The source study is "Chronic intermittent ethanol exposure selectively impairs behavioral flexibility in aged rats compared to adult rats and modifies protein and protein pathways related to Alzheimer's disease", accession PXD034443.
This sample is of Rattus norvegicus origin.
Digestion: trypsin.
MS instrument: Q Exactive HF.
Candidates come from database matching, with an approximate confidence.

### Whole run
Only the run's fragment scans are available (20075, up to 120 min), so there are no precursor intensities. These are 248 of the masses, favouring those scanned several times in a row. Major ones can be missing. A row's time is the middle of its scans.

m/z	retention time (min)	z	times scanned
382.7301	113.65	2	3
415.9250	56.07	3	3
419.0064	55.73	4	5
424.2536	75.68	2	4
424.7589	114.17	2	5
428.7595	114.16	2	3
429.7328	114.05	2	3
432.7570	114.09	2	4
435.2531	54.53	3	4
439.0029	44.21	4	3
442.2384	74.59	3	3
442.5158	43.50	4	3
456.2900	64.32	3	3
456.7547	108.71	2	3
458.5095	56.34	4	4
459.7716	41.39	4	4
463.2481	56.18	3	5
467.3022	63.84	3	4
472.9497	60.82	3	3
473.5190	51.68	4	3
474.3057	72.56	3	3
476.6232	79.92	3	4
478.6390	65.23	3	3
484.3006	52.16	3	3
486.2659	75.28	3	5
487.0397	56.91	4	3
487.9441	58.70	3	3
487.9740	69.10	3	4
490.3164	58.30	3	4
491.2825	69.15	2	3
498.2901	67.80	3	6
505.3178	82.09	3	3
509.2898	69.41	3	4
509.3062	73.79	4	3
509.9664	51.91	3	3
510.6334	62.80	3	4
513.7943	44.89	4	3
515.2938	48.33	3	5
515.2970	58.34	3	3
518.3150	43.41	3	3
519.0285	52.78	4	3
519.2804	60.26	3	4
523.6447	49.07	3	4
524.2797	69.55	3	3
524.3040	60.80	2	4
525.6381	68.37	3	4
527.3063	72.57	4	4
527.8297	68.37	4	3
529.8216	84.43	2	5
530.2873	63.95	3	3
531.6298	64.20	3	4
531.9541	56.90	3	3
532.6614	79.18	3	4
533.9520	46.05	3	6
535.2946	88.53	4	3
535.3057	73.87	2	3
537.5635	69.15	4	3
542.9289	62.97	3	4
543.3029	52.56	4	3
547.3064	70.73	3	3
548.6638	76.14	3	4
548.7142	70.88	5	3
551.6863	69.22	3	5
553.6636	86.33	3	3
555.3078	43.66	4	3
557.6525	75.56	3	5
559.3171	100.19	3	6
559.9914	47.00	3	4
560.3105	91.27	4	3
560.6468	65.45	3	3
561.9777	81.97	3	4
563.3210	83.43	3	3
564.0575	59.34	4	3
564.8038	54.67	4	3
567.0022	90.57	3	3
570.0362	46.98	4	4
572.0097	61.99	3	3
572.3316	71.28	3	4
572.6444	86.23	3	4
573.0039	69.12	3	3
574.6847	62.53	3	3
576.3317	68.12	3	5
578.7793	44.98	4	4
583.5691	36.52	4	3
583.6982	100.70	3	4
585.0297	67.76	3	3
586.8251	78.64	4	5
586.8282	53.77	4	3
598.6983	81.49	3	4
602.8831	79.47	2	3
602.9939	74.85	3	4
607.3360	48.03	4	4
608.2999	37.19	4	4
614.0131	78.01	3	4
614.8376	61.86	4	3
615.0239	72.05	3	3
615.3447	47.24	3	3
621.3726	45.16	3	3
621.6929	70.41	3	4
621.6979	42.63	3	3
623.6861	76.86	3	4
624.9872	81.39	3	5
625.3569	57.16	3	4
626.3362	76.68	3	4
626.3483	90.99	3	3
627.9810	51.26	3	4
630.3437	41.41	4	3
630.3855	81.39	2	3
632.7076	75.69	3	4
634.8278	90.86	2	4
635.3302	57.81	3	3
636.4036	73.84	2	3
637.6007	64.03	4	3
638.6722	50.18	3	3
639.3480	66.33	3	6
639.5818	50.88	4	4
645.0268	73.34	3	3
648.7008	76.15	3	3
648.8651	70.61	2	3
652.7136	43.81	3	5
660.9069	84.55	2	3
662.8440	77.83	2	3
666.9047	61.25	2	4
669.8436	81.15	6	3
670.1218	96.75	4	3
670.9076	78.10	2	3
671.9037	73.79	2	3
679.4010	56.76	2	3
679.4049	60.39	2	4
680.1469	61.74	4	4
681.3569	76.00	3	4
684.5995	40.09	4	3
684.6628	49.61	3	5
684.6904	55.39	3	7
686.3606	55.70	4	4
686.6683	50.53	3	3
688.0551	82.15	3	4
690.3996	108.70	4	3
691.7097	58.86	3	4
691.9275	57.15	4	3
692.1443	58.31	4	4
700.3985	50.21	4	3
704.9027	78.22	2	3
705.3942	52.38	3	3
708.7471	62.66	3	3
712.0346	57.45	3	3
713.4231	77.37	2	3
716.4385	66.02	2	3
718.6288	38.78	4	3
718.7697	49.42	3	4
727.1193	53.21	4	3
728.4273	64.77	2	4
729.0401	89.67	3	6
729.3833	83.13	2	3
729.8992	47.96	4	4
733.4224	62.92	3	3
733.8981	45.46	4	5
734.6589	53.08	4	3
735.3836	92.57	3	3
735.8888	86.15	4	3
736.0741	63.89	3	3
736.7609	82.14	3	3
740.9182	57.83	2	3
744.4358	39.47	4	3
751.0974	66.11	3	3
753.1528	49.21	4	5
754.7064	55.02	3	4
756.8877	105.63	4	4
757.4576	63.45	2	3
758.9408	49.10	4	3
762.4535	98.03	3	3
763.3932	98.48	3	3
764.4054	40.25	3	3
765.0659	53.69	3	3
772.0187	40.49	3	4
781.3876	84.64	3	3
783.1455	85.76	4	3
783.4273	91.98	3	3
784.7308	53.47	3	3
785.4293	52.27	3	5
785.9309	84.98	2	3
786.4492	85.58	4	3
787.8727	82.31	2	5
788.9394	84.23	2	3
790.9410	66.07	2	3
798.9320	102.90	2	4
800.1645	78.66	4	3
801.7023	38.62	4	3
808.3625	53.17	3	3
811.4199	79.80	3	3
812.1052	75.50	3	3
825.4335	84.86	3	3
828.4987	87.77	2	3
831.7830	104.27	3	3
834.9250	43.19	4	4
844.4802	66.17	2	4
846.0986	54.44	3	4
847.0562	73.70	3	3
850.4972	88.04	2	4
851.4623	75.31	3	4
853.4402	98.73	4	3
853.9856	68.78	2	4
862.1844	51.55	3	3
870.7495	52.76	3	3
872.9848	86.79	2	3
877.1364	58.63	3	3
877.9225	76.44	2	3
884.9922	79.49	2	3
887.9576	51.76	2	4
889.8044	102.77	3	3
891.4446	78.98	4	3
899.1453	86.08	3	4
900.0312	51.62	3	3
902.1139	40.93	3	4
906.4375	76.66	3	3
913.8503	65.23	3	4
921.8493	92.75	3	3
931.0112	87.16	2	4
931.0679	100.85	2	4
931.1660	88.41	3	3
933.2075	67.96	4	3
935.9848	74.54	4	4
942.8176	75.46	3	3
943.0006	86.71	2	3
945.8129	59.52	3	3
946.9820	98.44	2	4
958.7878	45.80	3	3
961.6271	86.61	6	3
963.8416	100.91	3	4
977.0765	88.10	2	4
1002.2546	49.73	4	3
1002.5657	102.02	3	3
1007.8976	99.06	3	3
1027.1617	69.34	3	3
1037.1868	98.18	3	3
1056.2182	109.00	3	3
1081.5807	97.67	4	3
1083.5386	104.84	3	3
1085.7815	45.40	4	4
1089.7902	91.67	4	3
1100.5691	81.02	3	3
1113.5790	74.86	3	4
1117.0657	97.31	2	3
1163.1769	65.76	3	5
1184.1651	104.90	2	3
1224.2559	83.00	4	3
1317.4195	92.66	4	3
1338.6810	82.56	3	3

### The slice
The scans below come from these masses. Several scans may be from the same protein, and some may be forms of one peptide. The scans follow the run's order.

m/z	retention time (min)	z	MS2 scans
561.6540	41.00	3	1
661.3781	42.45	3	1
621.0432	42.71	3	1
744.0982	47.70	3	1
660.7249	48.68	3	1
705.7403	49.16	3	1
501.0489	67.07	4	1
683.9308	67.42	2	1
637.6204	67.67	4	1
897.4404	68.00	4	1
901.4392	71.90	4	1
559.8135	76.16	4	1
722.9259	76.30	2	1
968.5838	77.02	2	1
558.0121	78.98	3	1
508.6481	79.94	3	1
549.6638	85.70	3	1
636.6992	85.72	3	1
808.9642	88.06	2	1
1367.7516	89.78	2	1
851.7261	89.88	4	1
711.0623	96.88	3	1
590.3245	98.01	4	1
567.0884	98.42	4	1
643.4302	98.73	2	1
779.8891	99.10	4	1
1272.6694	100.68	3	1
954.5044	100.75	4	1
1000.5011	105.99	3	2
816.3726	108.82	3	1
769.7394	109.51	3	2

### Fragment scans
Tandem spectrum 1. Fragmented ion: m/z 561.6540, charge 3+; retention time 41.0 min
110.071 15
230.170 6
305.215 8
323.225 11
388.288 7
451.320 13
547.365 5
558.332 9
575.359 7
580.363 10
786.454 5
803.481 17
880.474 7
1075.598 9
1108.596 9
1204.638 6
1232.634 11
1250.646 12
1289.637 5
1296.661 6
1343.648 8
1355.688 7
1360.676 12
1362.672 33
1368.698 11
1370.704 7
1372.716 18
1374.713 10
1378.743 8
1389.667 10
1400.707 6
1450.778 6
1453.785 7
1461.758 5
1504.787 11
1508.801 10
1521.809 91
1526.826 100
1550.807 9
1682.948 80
Labelled peaks: no assignments
Proposed peptide: unassigned

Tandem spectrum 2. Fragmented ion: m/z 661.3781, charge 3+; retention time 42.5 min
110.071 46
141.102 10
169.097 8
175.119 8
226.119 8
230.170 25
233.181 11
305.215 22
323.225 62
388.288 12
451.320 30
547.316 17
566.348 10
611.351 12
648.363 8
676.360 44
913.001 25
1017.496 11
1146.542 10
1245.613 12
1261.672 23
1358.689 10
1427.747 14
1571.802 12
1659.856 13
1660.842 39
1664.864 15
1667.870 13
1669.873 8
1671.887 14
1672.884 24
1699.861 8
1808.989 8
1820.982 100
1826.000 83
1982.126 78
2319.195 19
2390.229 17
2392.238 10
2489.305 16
Labelled peaks: 305.215 = cleaved tag; 451.320 = y(1); 611.351 = y(2); 1017.496 = y(6); 1146.542 = y(7); 1245.613 = y(8); 1982.126 = p
Proposed peptide: [TMTpro]-K[TMTpro]VEGGYEC[Carbamidomethyl]K[TMTpro] - 90%
Source protein: Zinc fingers and homeoboxes protein 1 (Zhx1, Q8R515)

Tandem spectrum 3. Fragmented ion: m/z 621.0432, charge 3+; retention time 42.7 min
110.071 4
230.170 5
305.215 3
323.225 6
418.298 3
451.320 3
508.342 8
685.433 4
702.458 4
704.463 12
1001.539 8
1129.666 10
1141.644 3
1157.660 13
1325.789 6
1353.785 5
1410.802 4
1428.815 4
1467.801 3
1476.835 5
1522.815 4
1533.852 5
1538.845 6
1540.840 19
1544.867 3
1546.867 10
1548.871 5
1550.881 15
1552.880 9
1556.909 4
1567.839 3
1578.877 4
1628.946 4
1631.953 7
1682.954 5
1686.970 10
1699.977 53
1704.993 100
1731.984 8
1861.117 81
Labelled peaks: 305.215 = cleaved tag; 418.298 = b(1); 451.320 = y(1); 508.342 = y(2); 685.433 = b(3)-NH3; 702.458 = b(3); 704.463 = y(4); 1129.666 = a(7); 1141.644 = y(8)-H2O; 1157.660 = b(7); 1325.789 = a(9); 1353.785 = b(9); 1410.802 = b(10); 1861.117 = p
Proposed peptide: [TMTpro]-IQRPTQEPVGK[TMTpro] - 90%
Source protein: Inactive tyrosine-protein kinase PEAK1 (Peak1, D4A563)

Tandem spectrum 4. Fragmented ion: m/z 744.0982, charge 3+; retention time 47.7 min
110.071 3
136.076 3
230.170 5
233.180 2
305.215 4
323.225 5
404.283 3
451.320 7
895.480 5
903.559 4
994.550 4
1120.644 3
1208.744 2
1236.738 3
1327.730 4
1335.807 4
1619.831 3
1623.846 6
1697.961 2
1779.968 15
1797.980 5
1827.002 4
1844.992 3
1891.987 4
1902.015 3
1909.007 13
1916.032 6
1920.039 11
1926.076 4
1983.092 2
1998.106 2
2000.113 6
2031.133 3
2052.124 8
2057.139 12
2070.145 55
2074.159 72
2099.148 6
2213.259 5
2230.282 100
Labelled peaks: 110.071 = immonium H; 305.215 = cleaved tag; 404.283 = b(1); 451.320 = y(1); 895.480 = y(7); 903.559 = b(5); 994.550 = y(8); 1120.644 = b(7)-NH3; 1208.744 = a(8); 1236.738 = b(8); 1327.730 = y(11); 1335.807 = b(9); 1697.961 = y(14); 1779.968 = b(15); 1827.002 = y(15); 2230.282 = p
Proposed peptide: [TMTpro]-VETLRPHVVGGGGTDK[TMTpro] - 90%
Source protein: Serine/threonine-protein kinase MARK2 (Mark2, O08679)

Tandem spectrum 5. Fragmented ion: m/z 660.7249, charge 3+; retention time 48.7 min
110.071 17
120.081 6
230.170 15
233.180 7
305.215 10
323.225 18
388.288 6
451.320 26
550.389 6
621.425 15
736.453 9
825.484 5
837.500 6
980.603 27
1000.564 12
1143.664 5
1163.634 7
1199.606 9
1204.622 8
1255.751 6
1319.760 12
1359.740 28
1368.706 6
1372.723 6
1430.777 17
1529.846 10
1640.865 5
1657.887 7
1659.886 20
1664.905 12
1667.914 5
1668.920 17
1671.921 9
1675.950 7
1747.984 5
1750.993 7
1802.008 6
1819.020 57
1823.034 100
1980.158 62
Labelled peaks: 305.215 = cleaved tag; 451.320 = y(1); 550.389 = y(2); 621.425 = y(3); 736.453 = y(4); 837.500 = y(5); 980.603 = b(3); 1000.564 = y(6); 1143.664 = b(4); 1359.740 = b(6); 1430.777 = b(7); 1529.846 = b(8); 1980.158 = p
Proposed peptide: [TMTpro]-K[TMTpro]QDYTDAVK[TMTpro] - 99%
Source protein: FERM domain containing 4B (Frmd4b, A0A8I5ZUV5)

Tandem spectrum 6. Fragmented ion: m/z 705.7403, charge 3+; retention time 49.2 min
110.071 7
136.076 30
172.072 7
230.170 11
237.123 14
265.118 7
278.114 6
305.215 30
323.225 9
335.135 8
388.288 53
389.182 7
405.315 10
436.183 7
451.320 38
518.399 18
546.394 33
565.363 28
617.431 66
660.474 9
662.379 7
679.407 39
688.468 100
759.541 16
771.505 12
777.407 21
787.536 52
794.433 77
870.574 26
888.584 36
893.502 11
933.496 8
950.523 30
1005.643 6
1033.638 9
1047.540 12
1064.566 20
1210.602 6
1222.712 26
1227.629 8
Labelled peaks: 136.076 = immonium Y; 172.072 = internal NG; 237.123 = internal TY-CO; 265.118 = internal TY; 278.114 = internal YN; 305.215 = cleaved tag; 335.135 = internal YNG; 405.315 = a(1); 436.183 = internal TYNG; 451.320 = y(1); 518.399 = a(2); 546.394 = b(2); 565.363 = y(2); 617.431 = b(3); 660.474 = a(4); 662.379 = y(3)-NH3; 679.407 = y(3); 688.468 = b(4); 759.541 = a(5); 777.407 = y(4)-NH3; 787.536 = b(5); 794.433 = y(4); 870.574 = b(6)-H2O; 888.584 = b(6); 893.502 = y(5); 933.496 = y(6)-NH3; 950.523 = y(6); 1033.638 = b(7)-H2O; 1047.540 = y(7)-NH3; 1064.566 = y(7); 1210.602 = y(8)-NH3; 1222.712 = b(9); 1227.629 = y(8)
Proposed peptide: K[TMTpro]LAAVTYNGVDNNK[TMTpro] - 75% / [TMTpro]-KLAAVTYNGVDNNK[TMTpro] - 20%
Source protein: Septin-7 (Septin7, Q9WVC0)

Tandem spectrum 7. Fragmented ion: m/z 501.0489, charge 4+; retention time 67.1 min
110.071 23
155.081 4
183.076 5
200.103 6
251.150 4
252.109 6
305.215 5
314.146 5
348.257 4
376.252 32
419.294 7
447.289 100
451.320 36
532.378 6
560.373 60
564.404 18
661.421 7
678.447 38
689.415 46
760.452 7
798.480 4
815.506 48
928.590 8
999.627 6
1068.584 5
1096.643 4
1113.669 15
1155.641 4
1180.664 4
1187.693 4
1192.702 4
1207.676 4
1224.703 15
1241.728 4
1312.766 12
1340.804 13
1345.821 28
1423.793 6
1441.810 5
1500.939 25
Labelled peaks: 110.071 = immonium H; 200.103 = internal AQ; 251.150 = internal LH; 252.109 = internal HN; 305.215 = cleaved tag; 314.146 = internal AQN; 348.257 = a(1); 376.252 = b(1); 419.294 = a(2); 447.289 = b(2); 451.320 = y(1); 532.378 = a(3); 560.373 = b(3); 564.404 = y(2); 661.421 = y(3)-NH3; 678.447 = y(3); 689.415 = b(4); 760.452 = b(5); 798.480 = y(4)-NH3; 815.506 = y(4); 928.590 = y(5); 999.627 = y(6); 1096.643 = y(7)-NH3; 1113.669 = y(7); 1224.703 = y(8)-NH3; 1241.728 = y(8); 1312.766 = y(9); 1423.793 = y(10)-H2O; 1441.810 = y(10)
Proposed peptide: [TMTpro]-AALEAQNALHNIK[TMTpro] - 99%
Source protein: CUGBP Elav-like family member 2 (Celf2, Q792H5)

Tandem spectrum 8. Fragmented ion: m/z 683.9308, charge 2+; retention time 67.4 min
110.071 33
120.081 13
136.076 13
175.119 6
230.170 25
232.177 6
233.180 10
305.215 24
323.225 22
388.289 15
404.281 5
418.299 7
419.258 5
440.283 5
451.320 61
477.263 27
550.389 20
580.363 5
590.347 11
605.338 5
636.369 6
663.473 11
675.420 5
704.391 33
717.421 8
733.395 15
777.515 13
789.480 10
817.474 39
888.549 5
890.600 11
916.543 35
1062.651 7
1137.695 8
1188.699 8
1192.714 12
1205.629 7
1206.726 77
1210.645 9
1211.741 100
Labelled peaks: 305.215 = cleaved tag; 451.320 = y(1); 477.263 = b(2); 550.389 = y(2); 590.347 = b(3); 663.473 = y(3); 675.420 = p-NH3(2+); 704.391 = b(4); 777.515 = y(4); 789.480 = a(5); 817.474 = b(5); 888.549 = a(6); 890.600 = y(5); 916.543 = b(6)
Proposed peptide: [TMTpro]-GDINLVK[TMTpro] - 99%
Source protein: receptor protein serine/threonine kinase (Bmpr2, F1LQC5)

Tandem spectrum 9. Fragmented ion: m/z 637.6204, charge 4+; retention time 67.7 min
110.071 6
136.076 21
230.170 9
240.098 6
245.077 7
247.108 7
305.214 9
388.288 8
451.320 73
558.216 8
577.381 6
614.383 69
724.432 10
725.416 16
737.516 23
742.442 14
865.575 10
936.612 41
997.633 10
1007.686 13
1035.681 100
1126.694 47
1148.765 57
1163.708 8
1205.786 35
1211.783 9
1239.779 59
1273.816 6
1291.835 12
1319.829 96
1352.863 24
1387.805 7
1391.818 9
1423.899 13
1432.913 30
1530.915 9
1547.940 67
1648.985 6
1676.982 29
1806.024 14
Labelled peaks: 136.076 = immonium Y; 245.077 = internal DE; 305.214 = cleaved tag; 451.320 = y(1); 614.383 = y(2); 724.432 = y(3)-H2O; 725.416 = y(3)-NH3; 737.516 = b(1); 742.442 = y(3); 865.575 = b(2); 936.612 = b(3); 1007.686 = a(4); 1035.681 = b(4); 1148.765 = b(5); 1205.786 = b(6); 1291.835 = a(7); 1319.829 = b(7); 1432.913 = b(8); 1530.915 = b(9)-NH3; 1547.940 = b(9); 1648.985 = a(10); 1676.982 = b(10); 1806.024 = b(11)
Proposed peptide: [TMTpro]-K[TMTpro]QAVIGNLDEEQYK[TMTpro] - 99%
Source protein: SBF1/SBF2 domain-containing protein (6430548M08Rikl, A6IZL7)

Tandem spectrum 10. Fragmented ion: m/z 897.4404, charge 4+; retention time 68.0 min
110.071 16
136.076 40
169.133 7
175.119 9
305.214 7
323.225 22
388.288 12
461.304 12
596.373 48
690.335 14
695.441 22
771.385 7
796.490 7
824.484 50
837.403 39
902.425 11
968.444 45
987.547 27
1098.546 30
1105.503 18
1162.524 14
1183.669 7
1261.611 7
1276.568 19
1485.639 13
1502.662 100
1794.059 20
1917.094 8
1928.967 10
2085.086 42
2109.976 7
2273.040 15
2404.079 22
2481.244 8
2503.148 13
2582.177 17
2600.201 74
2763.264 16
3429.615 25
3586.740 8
Labelled peaks: 110.071 = immonium H; 136.076 = immonium Y; 175.119 = y(1); 305.214 = cleaved tag; 690.335 = y(5); 824.484 = internal K[TMTpro]VEY; 837.403 = y(6); 968.444 = y(7); 1105.503 = y(8); 1162.524 = y(9); 1276.568 = y(10); 1485.639 = y(12)-NH3; 1502.662 = y(12); 2085.086 = b(12); 3586.740 = p
Proposed peptide: [TMTpro]-YK[TMTpro]VEYPVMYSTDPENGHMFNC[Carbamidomethyl]IQR - 90%
Source protein: Microsomal glutathione S-transferase 3 (Mgst3, D4ADS4)

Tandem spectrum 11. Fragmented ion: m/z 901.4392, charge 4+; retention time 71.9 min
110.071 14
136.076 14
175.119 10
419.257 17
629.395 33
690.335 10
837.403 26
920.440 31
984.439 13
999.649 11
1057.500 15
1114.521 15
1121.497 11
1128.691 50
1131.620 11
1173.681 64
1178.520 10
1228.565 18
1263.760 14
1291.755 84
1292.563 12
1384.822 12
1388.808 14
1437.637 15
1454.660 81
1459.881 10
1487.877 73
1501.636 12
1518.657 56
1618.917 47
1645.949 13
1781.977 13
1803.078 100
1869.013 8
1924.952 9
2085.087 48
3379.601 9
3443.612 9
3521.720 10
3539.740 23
Against scan 10, the neutral mass is about 16.00 Da heavier. Recurring here: scan 10's b(12), y(1), y(5) and y(6). Moved by the same mass: scan 10's y(7) to 984.439, y(8) to 1121.497, y(9) to 1178.520, y(10) to 1292.563, y(12) to 1518.657.
Labelled peaks: 110.071 = immonium H; 136.076 = immonium Y; 175.119 = y(1); 690.335 = y(5); 837.403 = y(6); 920.440 = y(7)-CH4SO; 984.439 = y(7); 999.649 = b(3); 1057.500 = y(8)-CH4SO; 1114.521 = y(9)-CH4SO; 1121.497 = y(8); 1128.691 = b(4); 1178.520 = y(9); 1228.565 = y(10)-CH4SO; 1263.760 = a(5); 1291.755 = b(5); 1292.563 = y(10); 1388.808 = b(6); 1454.660 = y(12)-CH4SO; 1459.881 = a(7); 1487.877 = b(7); 1501.636 = y(12)-NH3; 1518.657 = y(12); 1618.917 = b(8); 1781.977 = b(9); 1869.013 = b(10); 2085.087 = b(12)
Proposed peptide: [TMTpro]-YK[TMTpro]VEYPVMYSTDPENGHM[Oxidation]FNC[Carbamidomethyl]IQR - 99%
Source protein: Microsomal glutathione S-transferase 3 (Mgst3, D4ADS4)

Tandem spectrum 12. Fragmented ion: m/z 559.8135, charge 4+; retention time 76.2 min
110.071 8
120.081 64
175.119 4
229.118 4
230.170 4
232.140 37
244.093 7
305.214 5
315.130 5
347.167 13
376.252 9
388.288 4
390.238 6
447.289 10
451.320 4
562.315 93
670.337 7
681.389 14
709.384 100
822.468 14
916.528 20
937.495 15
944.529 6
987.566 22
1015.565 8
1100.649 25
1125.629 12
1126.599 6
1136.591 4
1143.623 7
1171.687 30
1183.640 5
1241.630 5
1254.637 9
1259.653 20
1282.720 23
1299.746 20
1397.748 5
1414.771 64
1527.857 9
Labelled peaks: 110.071 = immonium H; 120.081 = immonium F; 175.119 = y(1); 229.118 = internal ID; 232.140 = y(2); 244.093 = internal DQ; 305.214 = cleaved tag; 315.130 = internal DQA; 347.167 = y(3); 376.252 = b(1); 390.238 = y(4)(2+); 447.289 = b(2); 562.315 = b(3); 681.389 = a(4); 709.384 = b(4); 822.468 = b(5); 916.528 = y(5); 937.495 = b(6); 987.566 = y(6); 1100.649 = y(7); 1136.591 = b(8); 1171.687 = y(8); 1282.720 = y(9)-NH3; 1299.746 = y(9); 1397.748 = y(10)-NH3; 1414.771 = y(10); 1527.857 = y(11)
Proposed peptide: [TMTpro]-AADFIDQALAHK[TMTpro]N[Deamidated]GR - 99%
Source protein: Dual specificity protein phosphatase (Dusp3, A0ABK0LDS2)

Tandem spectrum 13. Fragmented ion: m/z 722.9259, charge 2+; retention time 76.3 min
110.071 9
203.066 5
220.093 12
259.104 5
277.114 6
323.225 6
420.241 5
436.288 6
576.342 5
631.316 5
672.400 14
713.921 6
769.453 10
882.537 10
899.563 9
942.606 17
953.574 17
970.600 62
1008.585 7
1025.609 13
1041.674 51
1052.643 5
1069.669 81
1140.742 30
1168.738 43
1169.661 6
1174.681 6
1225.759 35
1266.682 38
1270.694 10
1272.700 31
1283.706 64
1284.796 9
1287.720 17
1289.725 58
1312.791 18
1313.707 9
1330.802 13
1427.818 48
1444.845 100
Labelled peaks: 203.066 = y(2)-NH3; 220.093 = y(2); 259.104 = y(3)-H2O; 277.114 = y(3); 420.241 = b(1); 576.342 = b(2); 672.400 = b(3)-NH3; 713.921 = p-H2O(2+); 769.453 = b(4)-NH3; 882.537 = b(5)-NH3; 899.563 = b(5); 942.606 = a(6); 953.574 = b(6)-NH3; 970.600 = b(6); 1008.585 = y(10)-NH3; 1025.609 = y(10); 1041.674 = a(7); 1052.643 = b(7)-NH3; 1069.669 = b(7); 1140.742 = a(8); 1168.738 = b(8); 1225.759 = b(9); 1284.796 = a(10); 1312.791 = b(10); 1444.845 = p
Proposed peptide: [TMTpro]-DRLPLAVVGSN - 99%
Source protein: Septin-7 (Septin7, Q9WVC0)

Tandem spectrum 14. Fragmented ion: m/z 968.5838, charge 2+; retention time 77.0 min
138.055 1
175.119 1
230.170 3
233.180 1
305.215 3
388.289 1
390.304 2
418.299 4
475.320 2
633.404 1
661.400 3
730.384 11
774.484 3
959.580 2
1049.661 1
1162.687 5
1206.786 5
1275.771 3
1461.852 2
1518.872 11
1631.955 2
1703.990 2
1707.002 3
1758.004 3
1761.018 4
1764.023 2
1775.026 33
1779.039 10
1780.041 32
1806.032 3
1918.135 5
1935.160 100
Labelled peaks: 175.119 = y(1); 305.215 = cleaved tag; 390.304 = a(1); 418.299 = b(1); 475.320 = b(2); 633.404 = a(3); 661.400 = b(3); 730.384 = y(8); 774.484 = b(4); 959.580 = p-H2O(2+); 1162.687 = y(9); 1206.786 = b(5); 1275.771 = y(10); 1461.852 = y(11); 1518.872 = y(12)
Proposed peptide: [TMTpro]-LGWIK[TMTpro]PGLGSGSR - 99%
Source protein: Microsomal glutathione S-transferase 3 (Mgst3, D4ADS4)

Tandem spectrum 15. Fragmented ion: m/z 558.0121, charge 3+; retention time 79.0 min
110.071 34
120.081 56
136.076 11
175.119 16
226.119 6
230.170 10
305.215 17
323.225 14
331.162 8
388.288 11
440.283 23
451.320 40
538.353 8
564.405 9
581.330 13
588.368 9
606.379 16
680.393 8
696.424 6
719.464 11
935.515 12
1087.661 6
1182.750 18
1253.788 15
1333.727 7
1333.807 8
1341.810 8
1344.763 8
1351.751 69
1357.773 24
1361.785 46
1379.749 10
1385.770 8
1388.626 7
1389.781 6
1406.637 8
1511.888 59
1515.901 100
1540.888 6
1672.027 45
Labelled peaks: 120.081 = immonium F; 175.119 = y(1); 305.215 = cleaved tag; 935.515 = y(8); 1182.750 = b(5); 1253.788 = b(6); 1672.027 = p
Proposed peptide: [TMTpro]-K[TMTpro]AFLNAIMR - 90%
Source protein: Chromodomain-helicase-DNA-binding protein 4 (Chd4, E9PU01)

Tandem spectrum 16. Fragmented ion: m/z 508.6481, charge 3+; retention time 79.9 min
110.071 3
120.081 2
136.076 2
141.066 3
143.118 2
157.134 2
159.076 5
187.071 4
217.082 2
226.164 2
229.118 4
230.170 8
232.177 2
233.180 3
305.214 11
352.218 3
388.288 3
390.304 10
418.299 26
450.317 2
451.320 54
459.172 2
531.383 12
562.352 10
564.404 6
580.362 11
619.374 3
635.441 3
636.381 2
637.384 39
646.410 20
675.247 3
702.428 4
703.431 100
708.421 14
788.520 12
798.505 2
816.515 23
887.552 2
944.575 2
Labelled peaks: 159.076 = internal GE-CO; 187.071 = internal GE; 226.164 = y(1)(2+); 229.118 = internal ID; 305.214 = cleaved tag; 390.304 = a(1); 418.299 = b(1); 451.320 = y(1); 531.383 = b(2); 562.352 = y(2)-H2O; 580.362 = y(2); 619.374 = y(3)-H2O; 637.384 = y(3); 646.410 = b(3); 703.431 = b(4); 708.421 = y(4); 788.520 = a(5); 798.505 = b(5)-H2O; 816.515 = b(5); 887.552 = b(6); 944.575 = b(7)
Proposed peptide: [TMTpro]-IIDGLAGEK[TMTpro] - 99%
Source protein: von Willebrand factor A domain-containing protein 8 (Vwa8, A0A0G2K3W1)

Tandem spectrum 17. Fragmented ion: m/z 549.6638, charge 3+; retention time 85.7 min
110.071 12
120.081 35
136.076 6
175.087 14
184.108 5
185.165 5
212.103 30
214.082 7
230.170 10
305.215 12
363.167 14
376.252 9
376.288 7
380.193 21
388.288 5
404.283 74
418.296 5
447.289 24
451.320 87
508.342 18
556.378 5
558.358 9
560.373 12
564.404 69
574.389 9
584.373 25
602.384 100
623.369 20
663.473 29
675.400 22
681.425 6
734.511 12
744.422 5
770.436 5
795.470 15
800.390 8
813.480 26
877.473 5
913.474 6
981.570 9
Labelled peaks: 214.082 = b(3)-H2O; 305.215 = cleaved tag; 451.320 = y(1); 564.404 = y(2); 663.473 = y(3); 734.511 = y(4); 800.390 = b(9); 913.474 = b(10)
Proposed peptide: GSSLGNAVNLAVLK[TMTpro] - 90%
Source protein: Glutamate receptor 2 (Gria2, P19491) (or a close relative)

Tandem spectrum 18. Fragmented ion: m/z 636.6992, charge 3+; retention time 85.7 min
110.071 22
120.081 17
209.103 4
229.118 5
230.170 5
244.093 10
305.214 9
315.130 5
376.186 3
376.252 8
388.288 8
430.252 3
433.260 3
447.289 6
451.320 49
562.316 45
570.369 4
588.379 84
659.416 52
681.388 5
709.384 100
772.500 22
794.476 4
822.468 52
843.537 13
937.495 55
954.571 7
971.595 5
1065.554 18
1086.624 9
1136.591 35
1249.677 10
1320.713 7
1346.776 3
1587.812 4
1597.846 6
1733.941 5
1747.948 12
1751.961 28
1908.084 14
Compared with scan 12, the neutral mass is about 328.15 Da lighter. Recurring here: scan 12's b(1), b(2), b(3), b(4), b(5), b(6) and b(8). Shifted by that mass: scan 12's y(5) to 588.379 (y(2) here), y(6) to 659.416 (y(3) here), y(7) to 772.500 (y(4) here), y(8) to 843.537 (y(5) here), y(9) to 971.595 (y(6) here).
Labelled peaks: 110.071 = immonium H; 120.081 = immonium F; 209.103 = internal AH; 229.118 = internal ID; 244.093 = internal DQ; 305.214 = cleaved tag; 315.130 = internal DQA; 376.186 = internal DFI; 376.252 = b(1); 447.289 = b(2); 451.320 = y(1); 562.316 = b(3); 570.369 = y(2)-H2O; 588.379 = y(2); 659.416 = y(3); 681.388 = a(4); 709.384 = b(4); 772.500 = y(4); 794.476 = a(5); 822.468 = b(5); 843.537 = y(5); 937.495 = b(6); 954.571 = y(6)-NH3; 971.595 = y(6); 1065.554 = b(7); 1086.624 = y(7); 1136.591 = b(8); 1249.677 = b(9); 1320.713 = b(10); 1346.776 = y(9); 1908.084 = p
Proposed peptide: [TMTpro]-AADFIDQALAHK[TMTpro] - 99%
Source protein: Dual specificity protein phosphatase (Dusp3, A0ABK0LDS2)

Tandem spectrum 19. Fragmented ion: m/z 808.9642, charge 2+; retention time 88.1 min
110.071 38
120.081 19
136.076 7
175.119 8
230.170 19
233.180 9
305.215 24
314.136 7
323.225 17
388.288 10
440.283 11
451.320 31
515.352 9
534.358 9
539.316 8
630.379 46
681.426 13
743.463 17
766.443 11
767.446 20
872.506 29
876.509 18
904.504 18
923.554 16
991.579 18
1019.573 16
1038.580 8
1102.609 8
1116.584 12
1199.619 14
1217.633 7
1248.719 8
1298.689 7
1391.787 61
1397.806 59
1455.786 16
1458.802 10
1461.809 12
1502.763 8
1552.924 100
Labelled peaks: 120.081 = immonium F; 305.215 = cleaved tag; 451.320 = y(1); 515.352 = b(2); 534.358 = y(2)-CH4SO; 630.379 = b(3); 681.426 = y(3)-CH4SO; 743.463 = b(4); 872.506 = b(5); 923.554 = y(5)-CH4SO; 991.579 = a(6); 1019.573 = b(6); 1038.580 = y(6)-CH4SO; 1102.609 = b(7)-CH4SO
Proposed peptide: [TMTpro]-PLDIEFM[Oxidation]K[TMTpro] - 65% / [TMTpro]-PLDLEFM[Oxidation]K[TMTpro] - 30%
Source protein: Septin-7 (Septin7, Q9WVC0) (or a close relative)

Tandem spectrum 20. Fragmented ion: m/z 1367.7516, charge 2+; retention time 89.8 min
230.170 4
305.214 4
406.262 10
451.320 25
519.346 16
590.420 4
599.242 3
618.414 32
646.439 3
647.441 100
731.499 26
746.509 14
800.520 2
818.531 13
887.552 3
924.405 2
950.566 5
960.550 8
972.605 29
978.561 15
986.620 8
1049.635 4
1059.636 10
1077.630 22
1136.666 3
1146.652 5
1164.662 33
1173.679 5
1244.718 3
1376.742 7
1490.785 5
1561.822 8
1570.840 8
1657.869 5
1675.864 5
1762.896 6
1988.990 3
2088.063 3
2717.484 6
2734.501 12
Labelled peaks: 305.214 = cleaved tag; 406.262 = b(1); 451.320 = y(1); 519.346 = b(2); 590.420 = a(3); 599.242 = internal PDNANS; 618.414 = b(3); 647.441 = y(3); 731.499 = b(4); 746.509 = y(4); 800.520 = b(5)-H2O; 818.531 = b(5); 950.566 = a(6); 960.550 = b(6)-H2O; 972.605 = y(6); 978.561 = b(6); 1049.635 = a(7); 1059.636 = y(7); 1077.630 = b(7); 1136.666 = a(8); 1146.652 = b(8)-H2O; 1164.662 = b(8); 1173.679 = y(8); 1244.718 = y(9); 1376.742 = b(10); 1490.785 = b(11); 1561.822 = b(12); 1570.840 = y(12); 1657.869 = y(13); 1675.864 = b(13); 1762.896 = b(14); 1988.990 = b(16); 2088.063 = b(17); 2734.501 = p
Proposed peptide: [TMTpro]-TLVLSC[Carbamidomethyl]VSPDNANSPEVPVK[TMTpro] - 99%
Source protein: Plexin-A4 (Plxna4, D3ZES7)

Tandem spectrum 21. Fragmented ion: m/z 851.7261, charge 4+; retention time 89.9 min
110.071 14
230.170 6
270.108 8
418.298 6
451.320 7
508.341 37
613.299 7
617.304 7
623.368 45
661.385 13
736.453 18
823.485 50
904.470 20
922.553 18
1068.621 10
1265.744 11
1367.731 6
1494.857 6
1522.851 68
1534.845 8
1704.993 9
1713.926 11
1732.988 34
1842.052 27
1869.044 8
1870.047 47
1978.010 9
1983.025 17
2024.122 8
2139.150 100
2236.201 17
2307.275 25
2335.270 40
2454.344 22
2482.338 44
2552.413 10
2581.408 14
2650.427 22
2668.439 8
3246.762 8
Labelled peaks: 110.071 = immonium H; 270.108 = internal PGD; 418.298 = b(1); 451.320 = y(1); 508.341 = y(2); 613.299 = internal PGDPVF; 617.304 = internal PLHPGD; 623.368 = y(3); 661.385 = b(3); 736.453 = y(4); 823.485 = y(5); 904.470 = b(5); 922.553 = y(6); 1265.744 = y(9); 1494.857 = a(7); 1522.851 = b(7); 1534.845 = y(12); 1704.993 = a(9); 1732.988 = b(9); 1842.052 = a(10); 1870.047 = b(10); 2024.122 = b(12); 2139.150 = b(13); 2236.201 = b(14); 2307.275 = a(15); 2335.270 = b(15); 2454.344 = a(16); 2482.338 = b(16); 2581.408 = b(17); 2650.427 = b(18)-H2O; 2668.439 = b(18)
Proposed peptide: [TMTpro]-LQDQDWK[TMTpro]PLHPGDPVFVSLDGK[TMTpro] - 99%
Source protein: Aspartoacylase (Aspa, Q9R1T5)

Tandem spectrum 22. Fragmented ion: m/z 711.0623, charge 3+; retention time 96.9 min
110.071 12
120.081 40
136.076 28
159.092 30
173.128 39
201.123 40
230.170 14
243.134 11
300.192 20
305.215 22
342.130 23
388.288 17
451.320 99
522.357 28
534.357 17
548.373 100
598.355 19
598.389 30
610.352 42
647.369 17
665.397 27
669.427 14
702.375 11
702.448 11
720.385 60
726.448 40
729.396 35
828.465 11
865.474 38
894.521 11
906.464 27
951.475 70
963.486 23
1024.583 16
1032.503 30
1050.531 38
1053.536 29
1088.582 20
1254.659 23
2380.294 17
Labelled peaks: 136.076 = immonium Y; 173.128 = a(2); 201.123 = b(2); 300.192 = b(3); 305.215 = cleaved tag; 451.320 = y(1); 534.357 = y(2)-CH4SO; 598.355 = y(2); 665.397 = y(3)-CH4SO; 729.396 = y(3); 828.465 = y(4); 1024.583 = y(6)-CH4SO; 1088.582 = y(6)
Proposed peptide: TVVVTTILESPYVMM[Oxidation]K[TMTpro] - 90%
Source protein: Glutamate receptor 2 (Gria2, P19491)
Probably mixed in: [TMTpro]-QESAWGSLELGAFK[TMTpro], 3+, precursor 711.06. Ions: 598.389 = y(2); 669.427 = y(3); 720.385 = b(4); 726.448 = y(4); 906.464 = b(5); 963.486 = b(6)

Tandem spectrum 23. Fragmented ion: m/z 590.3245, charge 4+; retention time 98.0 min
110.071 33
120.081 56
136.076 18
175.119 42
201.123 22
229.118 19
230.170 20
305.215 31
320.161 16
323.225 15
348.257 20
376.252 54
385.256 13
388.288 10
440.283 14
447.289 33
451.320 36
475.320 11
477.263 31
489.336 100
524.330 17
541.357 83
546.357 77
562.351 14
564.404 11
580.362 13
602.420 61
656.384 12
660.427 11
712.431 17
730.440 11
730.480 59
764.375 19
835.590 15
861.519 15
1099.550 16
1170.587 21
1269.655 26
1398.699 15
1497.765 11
Labelled peaks: 175.119 = y(1); 201.123 = internal VE-CO; 229.118 = internal VE; 305.215 = cleaved tag; 348.257 = a(1); 376.252 = b(1); 489.336 = b(2); 524.330 = y(4)-NH3; 541.357 = y(4); 602.420 = b(3); 656.384 = y(5); 730.480 = b(4); 861.519 = b(5); 1099.550 = y(10); 1170.587 = y(11); 1269.655 = y(12); 1398.699 = y(13); 1497.765 = y(14)
Proposed peptide: [TMTpro]-ALLQMVEVAGAAEDDPLRR - 99%
Source protein: Anion exchange protein 2 (Slc4a2, P23347)

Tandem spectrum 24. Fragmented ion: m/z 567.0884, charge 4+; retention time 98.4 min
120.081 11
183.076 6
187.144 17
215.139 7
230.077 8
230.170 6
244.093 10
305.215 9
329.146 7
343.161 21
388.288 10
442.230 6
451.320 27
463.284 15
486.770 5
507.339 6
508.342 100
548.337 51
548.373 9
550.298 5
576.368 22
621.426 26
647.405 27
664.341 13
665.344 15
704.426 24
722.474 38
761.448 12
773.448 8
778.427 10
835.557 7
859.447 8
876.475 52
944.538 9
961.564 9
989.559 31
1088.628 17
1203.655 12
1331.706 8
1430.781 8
Labelled peaks: 187.144 = internal IT-CO; 215.139 = internal IT; 230.077 = internal ND; 244.093 = internal DQ; 305.215 = cleaved tag; 329.146 = internal VND; 343.161 = internal NDI; 442.230 = internal VNDI; 451.320 = y(1); 486.770 = b(6)-NH3(2+); 508.342 = y(2); 548.337 = b(2); 621.426 = y(3); 647.405 = b(3); 722.474 = y(4); 761.448 = b(4); 835.557 = y(5); 859.447 = b(5)-NH3; 876.475 = b(5); 961.564 = a(6); 989.559 = b(6); 1088.628 = b(7); 1203.655 = b(8); 1331.706 = b(9); 1430.781 = b(10)
Proposed peptide: DK[TMTpro]VNDIVDQVITIGK[TMTpro] - 99%
Source protein: Glutamate receptor 2 (Gria2, P19491)

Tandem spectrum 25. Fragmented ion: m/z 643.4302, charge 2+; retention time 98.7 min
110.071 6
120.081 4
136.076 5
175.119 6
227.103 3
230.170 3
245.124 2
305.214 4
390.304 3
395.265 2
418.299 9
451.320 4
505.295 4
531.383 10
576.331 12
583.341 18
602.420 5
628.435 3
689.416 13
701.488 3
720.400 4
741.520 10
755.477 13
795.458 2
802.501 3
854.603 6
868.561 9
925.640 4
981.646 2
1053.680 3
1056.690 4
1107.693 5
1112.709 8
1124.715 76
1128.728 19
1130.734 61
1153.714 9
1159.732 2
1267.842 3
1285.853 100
Labelled peaks: 175.119 = y(1); 245.124 = y(2)-NH3; 305.214 = cleaved tag; 390.304 = a(1); 418.299 = b(1); 531.383 = b(2); 628.435 = b(3); 741.520 = b(4); 755.477 = y(7); 854.603 = b(5); 868.561 = y(8); 925.640 = b(6); 1285.853 = p
Proposed peptide: [TMTpro]-LLPILAVSR - 99%
Source protein: Equilibrative nucleoside transporter 3 (Slc29a3, Q80WK7)

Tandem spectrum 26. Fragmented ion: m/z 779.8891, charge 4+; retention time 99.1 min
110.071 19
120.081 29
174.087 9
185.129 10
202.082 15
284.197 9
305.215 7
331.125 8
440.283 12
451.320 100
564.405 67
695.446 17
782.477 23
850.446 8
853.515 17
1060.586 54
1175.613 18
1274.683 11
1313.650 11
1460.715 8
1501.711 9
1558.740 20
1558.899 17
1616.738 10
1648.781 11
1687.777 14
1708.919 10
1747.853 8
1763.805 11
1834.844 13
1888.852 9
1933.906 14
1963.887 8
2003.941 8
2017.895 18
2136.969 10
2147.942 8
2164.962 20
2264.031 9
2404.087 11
Labelled peaks: 110.071 = immonium H; 120.081 = immonium F; 305.215 = cleaved tag; 451.320 = y(1); 564.405 = y(2); 695.446 = y(3); 782.477 = y(4); 853.515 = y(5); 1708.919 = y(12)-H2O; 1888.852 = b(14); 2017.895 = b(15); 2136.969 = a(16); 2147.942 = b(16)-NH3; 2164.962 = b(16); 2264.031 = b(17); 2404.087 = b(19)-H2O
Proposed peptide: [TMTpro]-NSEADGMFAYVFHDEFVASMIK[TMTpro] - 90%
Source protein: Plexin-A4 (Plxna4, D3ZES7)

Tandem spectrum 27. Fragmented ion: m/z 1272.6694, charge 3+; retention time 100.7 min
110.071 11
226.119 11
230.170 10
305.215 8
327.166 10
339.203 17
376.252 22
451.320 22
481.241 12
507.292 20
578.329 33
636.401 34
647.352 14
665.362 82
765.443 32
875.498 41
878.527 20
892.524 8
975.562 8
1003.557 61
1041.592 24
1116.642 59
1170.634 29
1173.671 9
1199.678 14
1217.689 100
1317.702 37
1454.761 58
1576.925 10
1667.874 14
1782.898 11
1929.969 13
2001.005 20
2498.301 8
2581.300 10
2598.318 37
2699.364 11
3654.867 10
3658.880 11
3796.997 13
Labelled peaks: 110.071 = immonium H; 226.119 = internal PQ; 305.215 = cleaved tag; 327.166 = internal TPQ; 339.203 = internal PLQ; 376.252 = b(1); 451.320 = y(1); 507.292 = b(2); 578.329 = b(3); 636.401 = y(3); 647.352 = b(4)-H2O; 665.362 = b(4); 765.443 = y(4); 875.498 = b(6); 878.527 = y(5); 975.562 = a(7); 1003.557 = b(7); 1041.592 = y(6); 1116.642 = b(8); 1170.634 = y(7); 1199.678 = b(9)-H2O; 1217.689 = b(9); 1317.702 = y(8); 1454.761 = y(9); 1667.874 = y(11); 1782.898 = y(12); 1929.969 = y(13); 2001.005 = y(14); 2498.301 = b(21); 2581.300 = y(20)-NH3; 2598.318 = y(20); 2699.364 = y(21)
Proposed peptide: [TMTpro]-AMASPLQITPQTATVAFDNVHFEYIEGQK[TMTpro] via the M+1 peak - 99%
Source protein: Iron-sulfur clusters transporter ABCB7, mitochondrial (Abcb7, Q704E8)

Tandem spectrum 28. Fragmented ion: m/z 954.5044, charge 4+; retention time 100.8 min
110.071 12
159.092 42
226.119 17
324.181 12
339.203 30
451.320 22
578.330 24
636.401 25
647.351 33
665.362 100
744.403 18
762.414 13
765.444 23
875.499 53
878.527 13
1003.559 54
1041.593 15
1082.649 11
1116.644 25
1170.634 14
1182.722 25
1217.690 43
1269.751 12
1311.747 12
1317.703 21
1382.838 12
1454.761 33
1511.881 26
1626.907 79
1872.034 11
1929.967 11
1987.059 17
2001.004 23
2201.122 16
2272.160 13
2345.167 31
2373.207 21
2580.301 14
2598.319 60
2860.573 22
Labelled peaks: 110.071 = immonium H; 226.119 = internal PQ; 339.203 = internal PLQ; 451.320 = y(1); 578.330 = b(3); 636.401 = y(3); 647.351 = b(4)-H2O; 665.362 = b(4); 744.403 = b(5)-H2O; 762.414 = b(5); 765.444 = y(4); 875.499 = b(6); 878.527 = y(5); 1003.559 = b(7); 1041.593 = y(6); 1116.644 = b(8); 1170.634 = y(7); 1217.690 = b(9); 1317.703 = y(8); 1454.761 = y(9); 1929.967 = y(13); 2001.004 = y(14); 2201.122 = y(16); 2272.160 = y(17); 2373.207 = y(18); 2580.301 = y(20)-H2O; 2598.319 = y(20)
Proposed peptide: [TMTpro]-AMASPLQITPQTATVAFDNVHFEYIEGQK[TMTpro] - 99%
Source protein: Iron-sulfur clusters transporter ABCB7, mitochondrial (Abcb7, Q704E8)

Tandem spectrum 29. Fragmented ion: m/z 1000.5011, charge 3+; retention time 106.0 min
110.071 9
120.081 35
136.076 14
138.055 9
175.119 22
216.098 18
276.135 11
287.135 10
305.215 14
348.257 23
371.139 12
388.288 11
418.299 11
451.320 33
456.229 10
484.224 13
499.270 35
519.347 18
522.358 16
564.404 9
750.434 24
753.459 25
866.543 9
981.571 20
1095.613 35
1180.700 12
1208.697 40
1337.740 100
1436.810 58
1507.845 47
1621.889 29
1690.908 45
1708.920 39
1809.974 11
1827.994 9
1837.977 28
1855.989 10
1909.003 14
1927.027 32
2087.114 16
Labelled peaks: 110.071 = immonium H; 120.081 = immonium F; 216.098 = internal TN; 276.135 = y(2)-H2O; 287.135 = internal TNA; 305.215 = cleaved tag; 418.299 = b(1); 519.347 = b(2); 753.459 = b(4); 866.543 = b(5); 981.571 = b(6); 1095.613 = b(7); 1180.700 = a(8); 1208.697 = b(8); 1337.740 = b(9); 1436.810 = b(10); 1507.845 = b(11); 1621.889 = b(12); 1690.908 = b(13)-H2O; 1708.920 = b(13); 1827.994 = a(14); 1837.977 = b(14)-H2O; 1855.989 = b(14); 1909.003 = b(15)-H2O; 1927.027 = b(15)
Proposed peptide: [TMTpro]-LTPHIDNLEVANSFAVTNAFC[Carbamidomethyl]SQF - 99%
Source protein: Glutamate receptor 2 (Gria2, P19491)

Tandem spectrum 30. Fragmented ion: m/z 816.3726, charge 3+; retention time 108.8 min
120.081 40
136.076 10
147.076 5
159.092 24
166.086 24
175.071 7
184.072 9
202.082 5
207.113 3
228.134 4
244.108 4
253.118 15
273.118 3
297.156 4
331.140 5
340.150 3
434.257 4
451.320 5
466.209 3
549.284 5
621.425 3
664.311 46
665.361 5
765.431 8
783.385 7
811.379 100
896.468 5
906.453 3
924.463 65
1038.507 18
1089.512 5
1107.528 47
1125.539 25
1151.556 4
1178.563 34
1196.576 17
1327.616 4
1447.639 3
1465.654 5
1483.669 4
Labelled peaks: 120.081 = immonium F; 136.076 = immonium Y; 147.076 = internal SS-CO; 159.092 = immonium W; 166.086 = y(1); 175.071 = internal SS; 184.072 = internal NS-H2O; 202.082 = internal NS; 228.134 = internal LN; 244.108 = internal GW; 253.118 = y(2); 273.118 = internal NSA; 331.140 = internal SGW; 340.150 = y(3); 434.257 = b(1); 549.284 = b(2); 664.311 = b(3); 783.385 = a(4); 811.379 = b(4); 896.468 = a(5); 906.453 = b(5)-H2O; 924.463 = b(5); 1038.507 = b(6); 1107.528 = b(7)-H2O; 1125.539 = b(7); 1178.563 = b(8)-H2O; 1196.576 = b(8); 1327.616 = b(9); 1483.669 = b(11)-H2O
Proposed peptide: [TMTpro]-EDDFLNSAMSSLYSGWSSF - 99%
Source protein: ADP-ribosylation factor GTPase-activating protein 1 (Arfgap1, Q62848)

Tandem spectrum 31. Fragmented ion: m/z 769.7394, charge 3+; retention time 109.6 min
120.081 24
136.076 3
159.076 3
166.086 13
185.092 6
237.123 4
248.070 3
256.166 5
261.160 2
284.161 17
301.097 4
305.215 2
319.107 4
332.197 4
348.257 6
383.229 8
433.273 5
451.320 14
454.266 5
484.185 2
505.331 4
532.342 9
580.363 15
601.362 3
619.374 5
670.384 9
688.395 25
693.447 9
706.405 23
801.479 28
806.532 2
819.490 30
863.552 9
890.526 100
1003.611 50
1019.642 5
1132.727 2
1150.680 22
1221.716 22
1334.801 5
Labelled peaks: 120.081 = immonium F; 159.076 = internal GT; 166.086 = y(1); 237.123 = y(2); 248.070 = internal C[Carbamidomethyl]S; 261.160 = internal LF; 301.097 = internal C[Carbamidomethyl]SA-H2O; 305.215 = cleaved tag; 319.107 = internal C[Carbamidomethyl]SA; 332.197 = internal ALF; 433.273 = b(2); 484.185 = y(4); 532.342 = b(3); 601.362 = b(4)-H2O; 619.374 = b(4); 688.395 = b(5)-H2O; 706.405 = b(5); 801.479 = b(6)-H2O; 819.490 = b(6); 890.526 = b(7); 1003.611 = b(8); 1150.680 = b(9); 1221.716 = b(10); 1334.801 = b(11)
Proposed peptide: [TMTpro]-GAVSSLALFALMGTTVC[Carbamidomethyl]SAF - 99%
Source protein: Microsomal glutathione S-transferase 3 (Mgst3, D4ADS4)

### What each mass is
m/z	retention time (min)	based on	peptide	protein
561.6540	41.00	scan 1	unknown	-
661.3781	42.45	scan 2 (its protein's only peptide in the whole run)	[TMTpro]-K[TMTpro]VEGGYEC[Carbamidomethyl]K[TMTpro]	Zhx1 (rests on one peptide)
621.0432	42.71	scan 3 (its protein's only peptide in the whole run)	[TMTpro]-IQRPTQEPVGK[TMTpro]	Peak1 (rests on one peptide)
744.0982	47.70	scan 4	[TMTpro]-VETLRPHVVGGGGTDK[TMTpro]	Mark2
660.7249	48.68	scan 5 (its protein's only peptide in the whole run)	[TMTpro]-K[TMTpro]QDYTDAVK[TMTpro]	Frmd4b (rests on one peptide)
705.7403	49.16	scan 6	K[TMTpro]LAAVTYNGVDNNK[TMTpro] (site uncertain)	Septin7
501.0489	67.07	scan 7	[TMTpro]-AALEAQNALHNIK[TMTpro]	Celf2
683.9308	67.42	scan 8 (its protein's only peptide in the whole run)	[TMTpro]-GDINLVK[TMTpro]	Bmpr2 (rests on one peptide)
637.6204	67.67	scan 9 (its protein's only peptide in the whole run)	[TMTpro]-K[TMTpro]QAVIGNLDEEQYK[TMTpro]	SBF1/SBF2 domain-containing protein (A6IZL7) (rests on one peptide)
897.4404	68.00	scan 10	[TMTpro]-YK[TMTpro]VEYPVMYSTDPENGHMFNC[Carbamidomethyl]IQR	Mgst3
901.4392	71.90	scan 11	[TMTpro]-YK[TMTpro]VEYPVMYSTDPENGHM[Oxidation]FNC[Carbamidomethyl]IQR	Mgst3
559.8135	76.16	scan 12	[TMTpro]-AADFIDQALAHK[TMTpro]N[Deamidated]GR	Dusp3
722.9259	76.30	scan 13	[TMTpro]-DRLPLAVVGSN	Septin7
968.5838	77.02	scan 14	[TMTpro]-LGWIK[TMTpro]PGLGSGSR	Mgst3
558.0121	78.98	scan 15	[TMTpro]-K[TMTpro]AFLNAIMR	Chd4
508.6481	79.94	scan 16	[TMTpro]-IIDGLAGEK[TMTpro]	Vwa8
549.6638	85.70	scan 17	GSSLGNAVNLAVLK[TMTpro]	Gria2 (or a close relative)
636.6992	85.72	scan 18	[TMTpro]-AADFIDQALAHK[TMTpro]	Dusp3
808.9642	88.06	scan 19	[TMTpro]-PLDIEFM[Oxidation]K[TMTpro] (I or L uncertain)	Septin7 (or a close relative)
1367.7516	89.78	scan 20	[TMTpro]-TLVLSC[Carbamidomethyl]VSPDNANSPEVPVK[TMTpro]	Plxna4
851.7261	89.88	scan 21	[TMTpro]-LQDQDWK[TMTpro]PLHPGDPVFVSLDGK[TMTpro]	Aspa
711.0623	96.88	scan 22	TVVVTTILESPYVMM[Oxidation]K[TMTpro]	Gria2
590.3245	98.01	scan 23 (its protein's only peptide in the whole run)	[TMTpro]-ALLQMVEVAGAAEDDPLRR	Slc4a2 (rests on one peptide)
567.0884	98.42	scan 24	DK[TMTpro]VNDIVDQVITIGK[TMTpro]	Gria2
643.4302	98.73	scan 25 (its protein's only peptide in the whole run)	[TMTpro]-LLPILAVSR	Slc29a3 (rests on one peptide)
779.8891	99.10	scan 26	[TMTpro]-NSEADGMFAYVFHDEFVASMIK[TMTpro]	Plxna4
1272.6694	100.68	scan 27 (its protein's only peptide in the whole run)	[TMTpro]-AMASPLQITPQTATVAFDNVHFEYIEGQK[TMTpro] via the M+1 peak	Abcb7 (rests on one peptide)
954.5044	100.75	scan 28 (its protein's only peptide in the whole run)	[TMTpro]-AMASPLQITPQTATVAFDNVHFEYIEGQK[TMTpro]	Abcb7 (rests on one peptide)
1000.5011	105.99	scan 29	[TMTpro]-LTPHIDNLEVANSFAVTNAFC[Carbamidomethyl]SQF	Gria2
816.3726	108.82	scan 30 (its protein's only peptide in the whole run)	[TMTpro]-EDDFLNSAMSSLYSGWSSF	Arfgap1 (rests on one peptide)
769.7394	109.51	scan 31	[TMTpro]-GAVSSLALFALMGTTVC[Carbamidomethyl]SAF	Mgst3

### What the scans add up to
- Scans 6, 13 and 19: 3 peptides of Septin-7 (Septin7, Q9WVC0). These scans cover residues 173-180, 241-251 and 312-325 of its 436 residues. 1 of the peptides could also come from a close relative.
- Scans 10, 11, 14 and 31: 3 peptides of Microsomal glutathione S-transferase 3 (Mgst3, D4ADS4). These scans cover residues 105-128, 184-203 and 206-218 of its 221 residues.
- Scans 12 and 18: 2 peptides of Dual specificity protein phosphatase (Dusp3, A0ABK0LDS2). These scans cover residues 131-145 of its 212 residues.
- Scans 17, 22, 24 and 29: 4 peptides of Glutamate receptor 2 (Gria2, P19491). These scans cover residues 58-81, 214-228, 415-430 and 760-773 of its 883 residues. 1 of the peptides could also come from a close relative.
- Scans 20 and 26: 2 peptides of Plexin-A4 (Plxna4, D3ZES7). These scans cover residues 206-227 and 1498-1517 of its 1893 residues.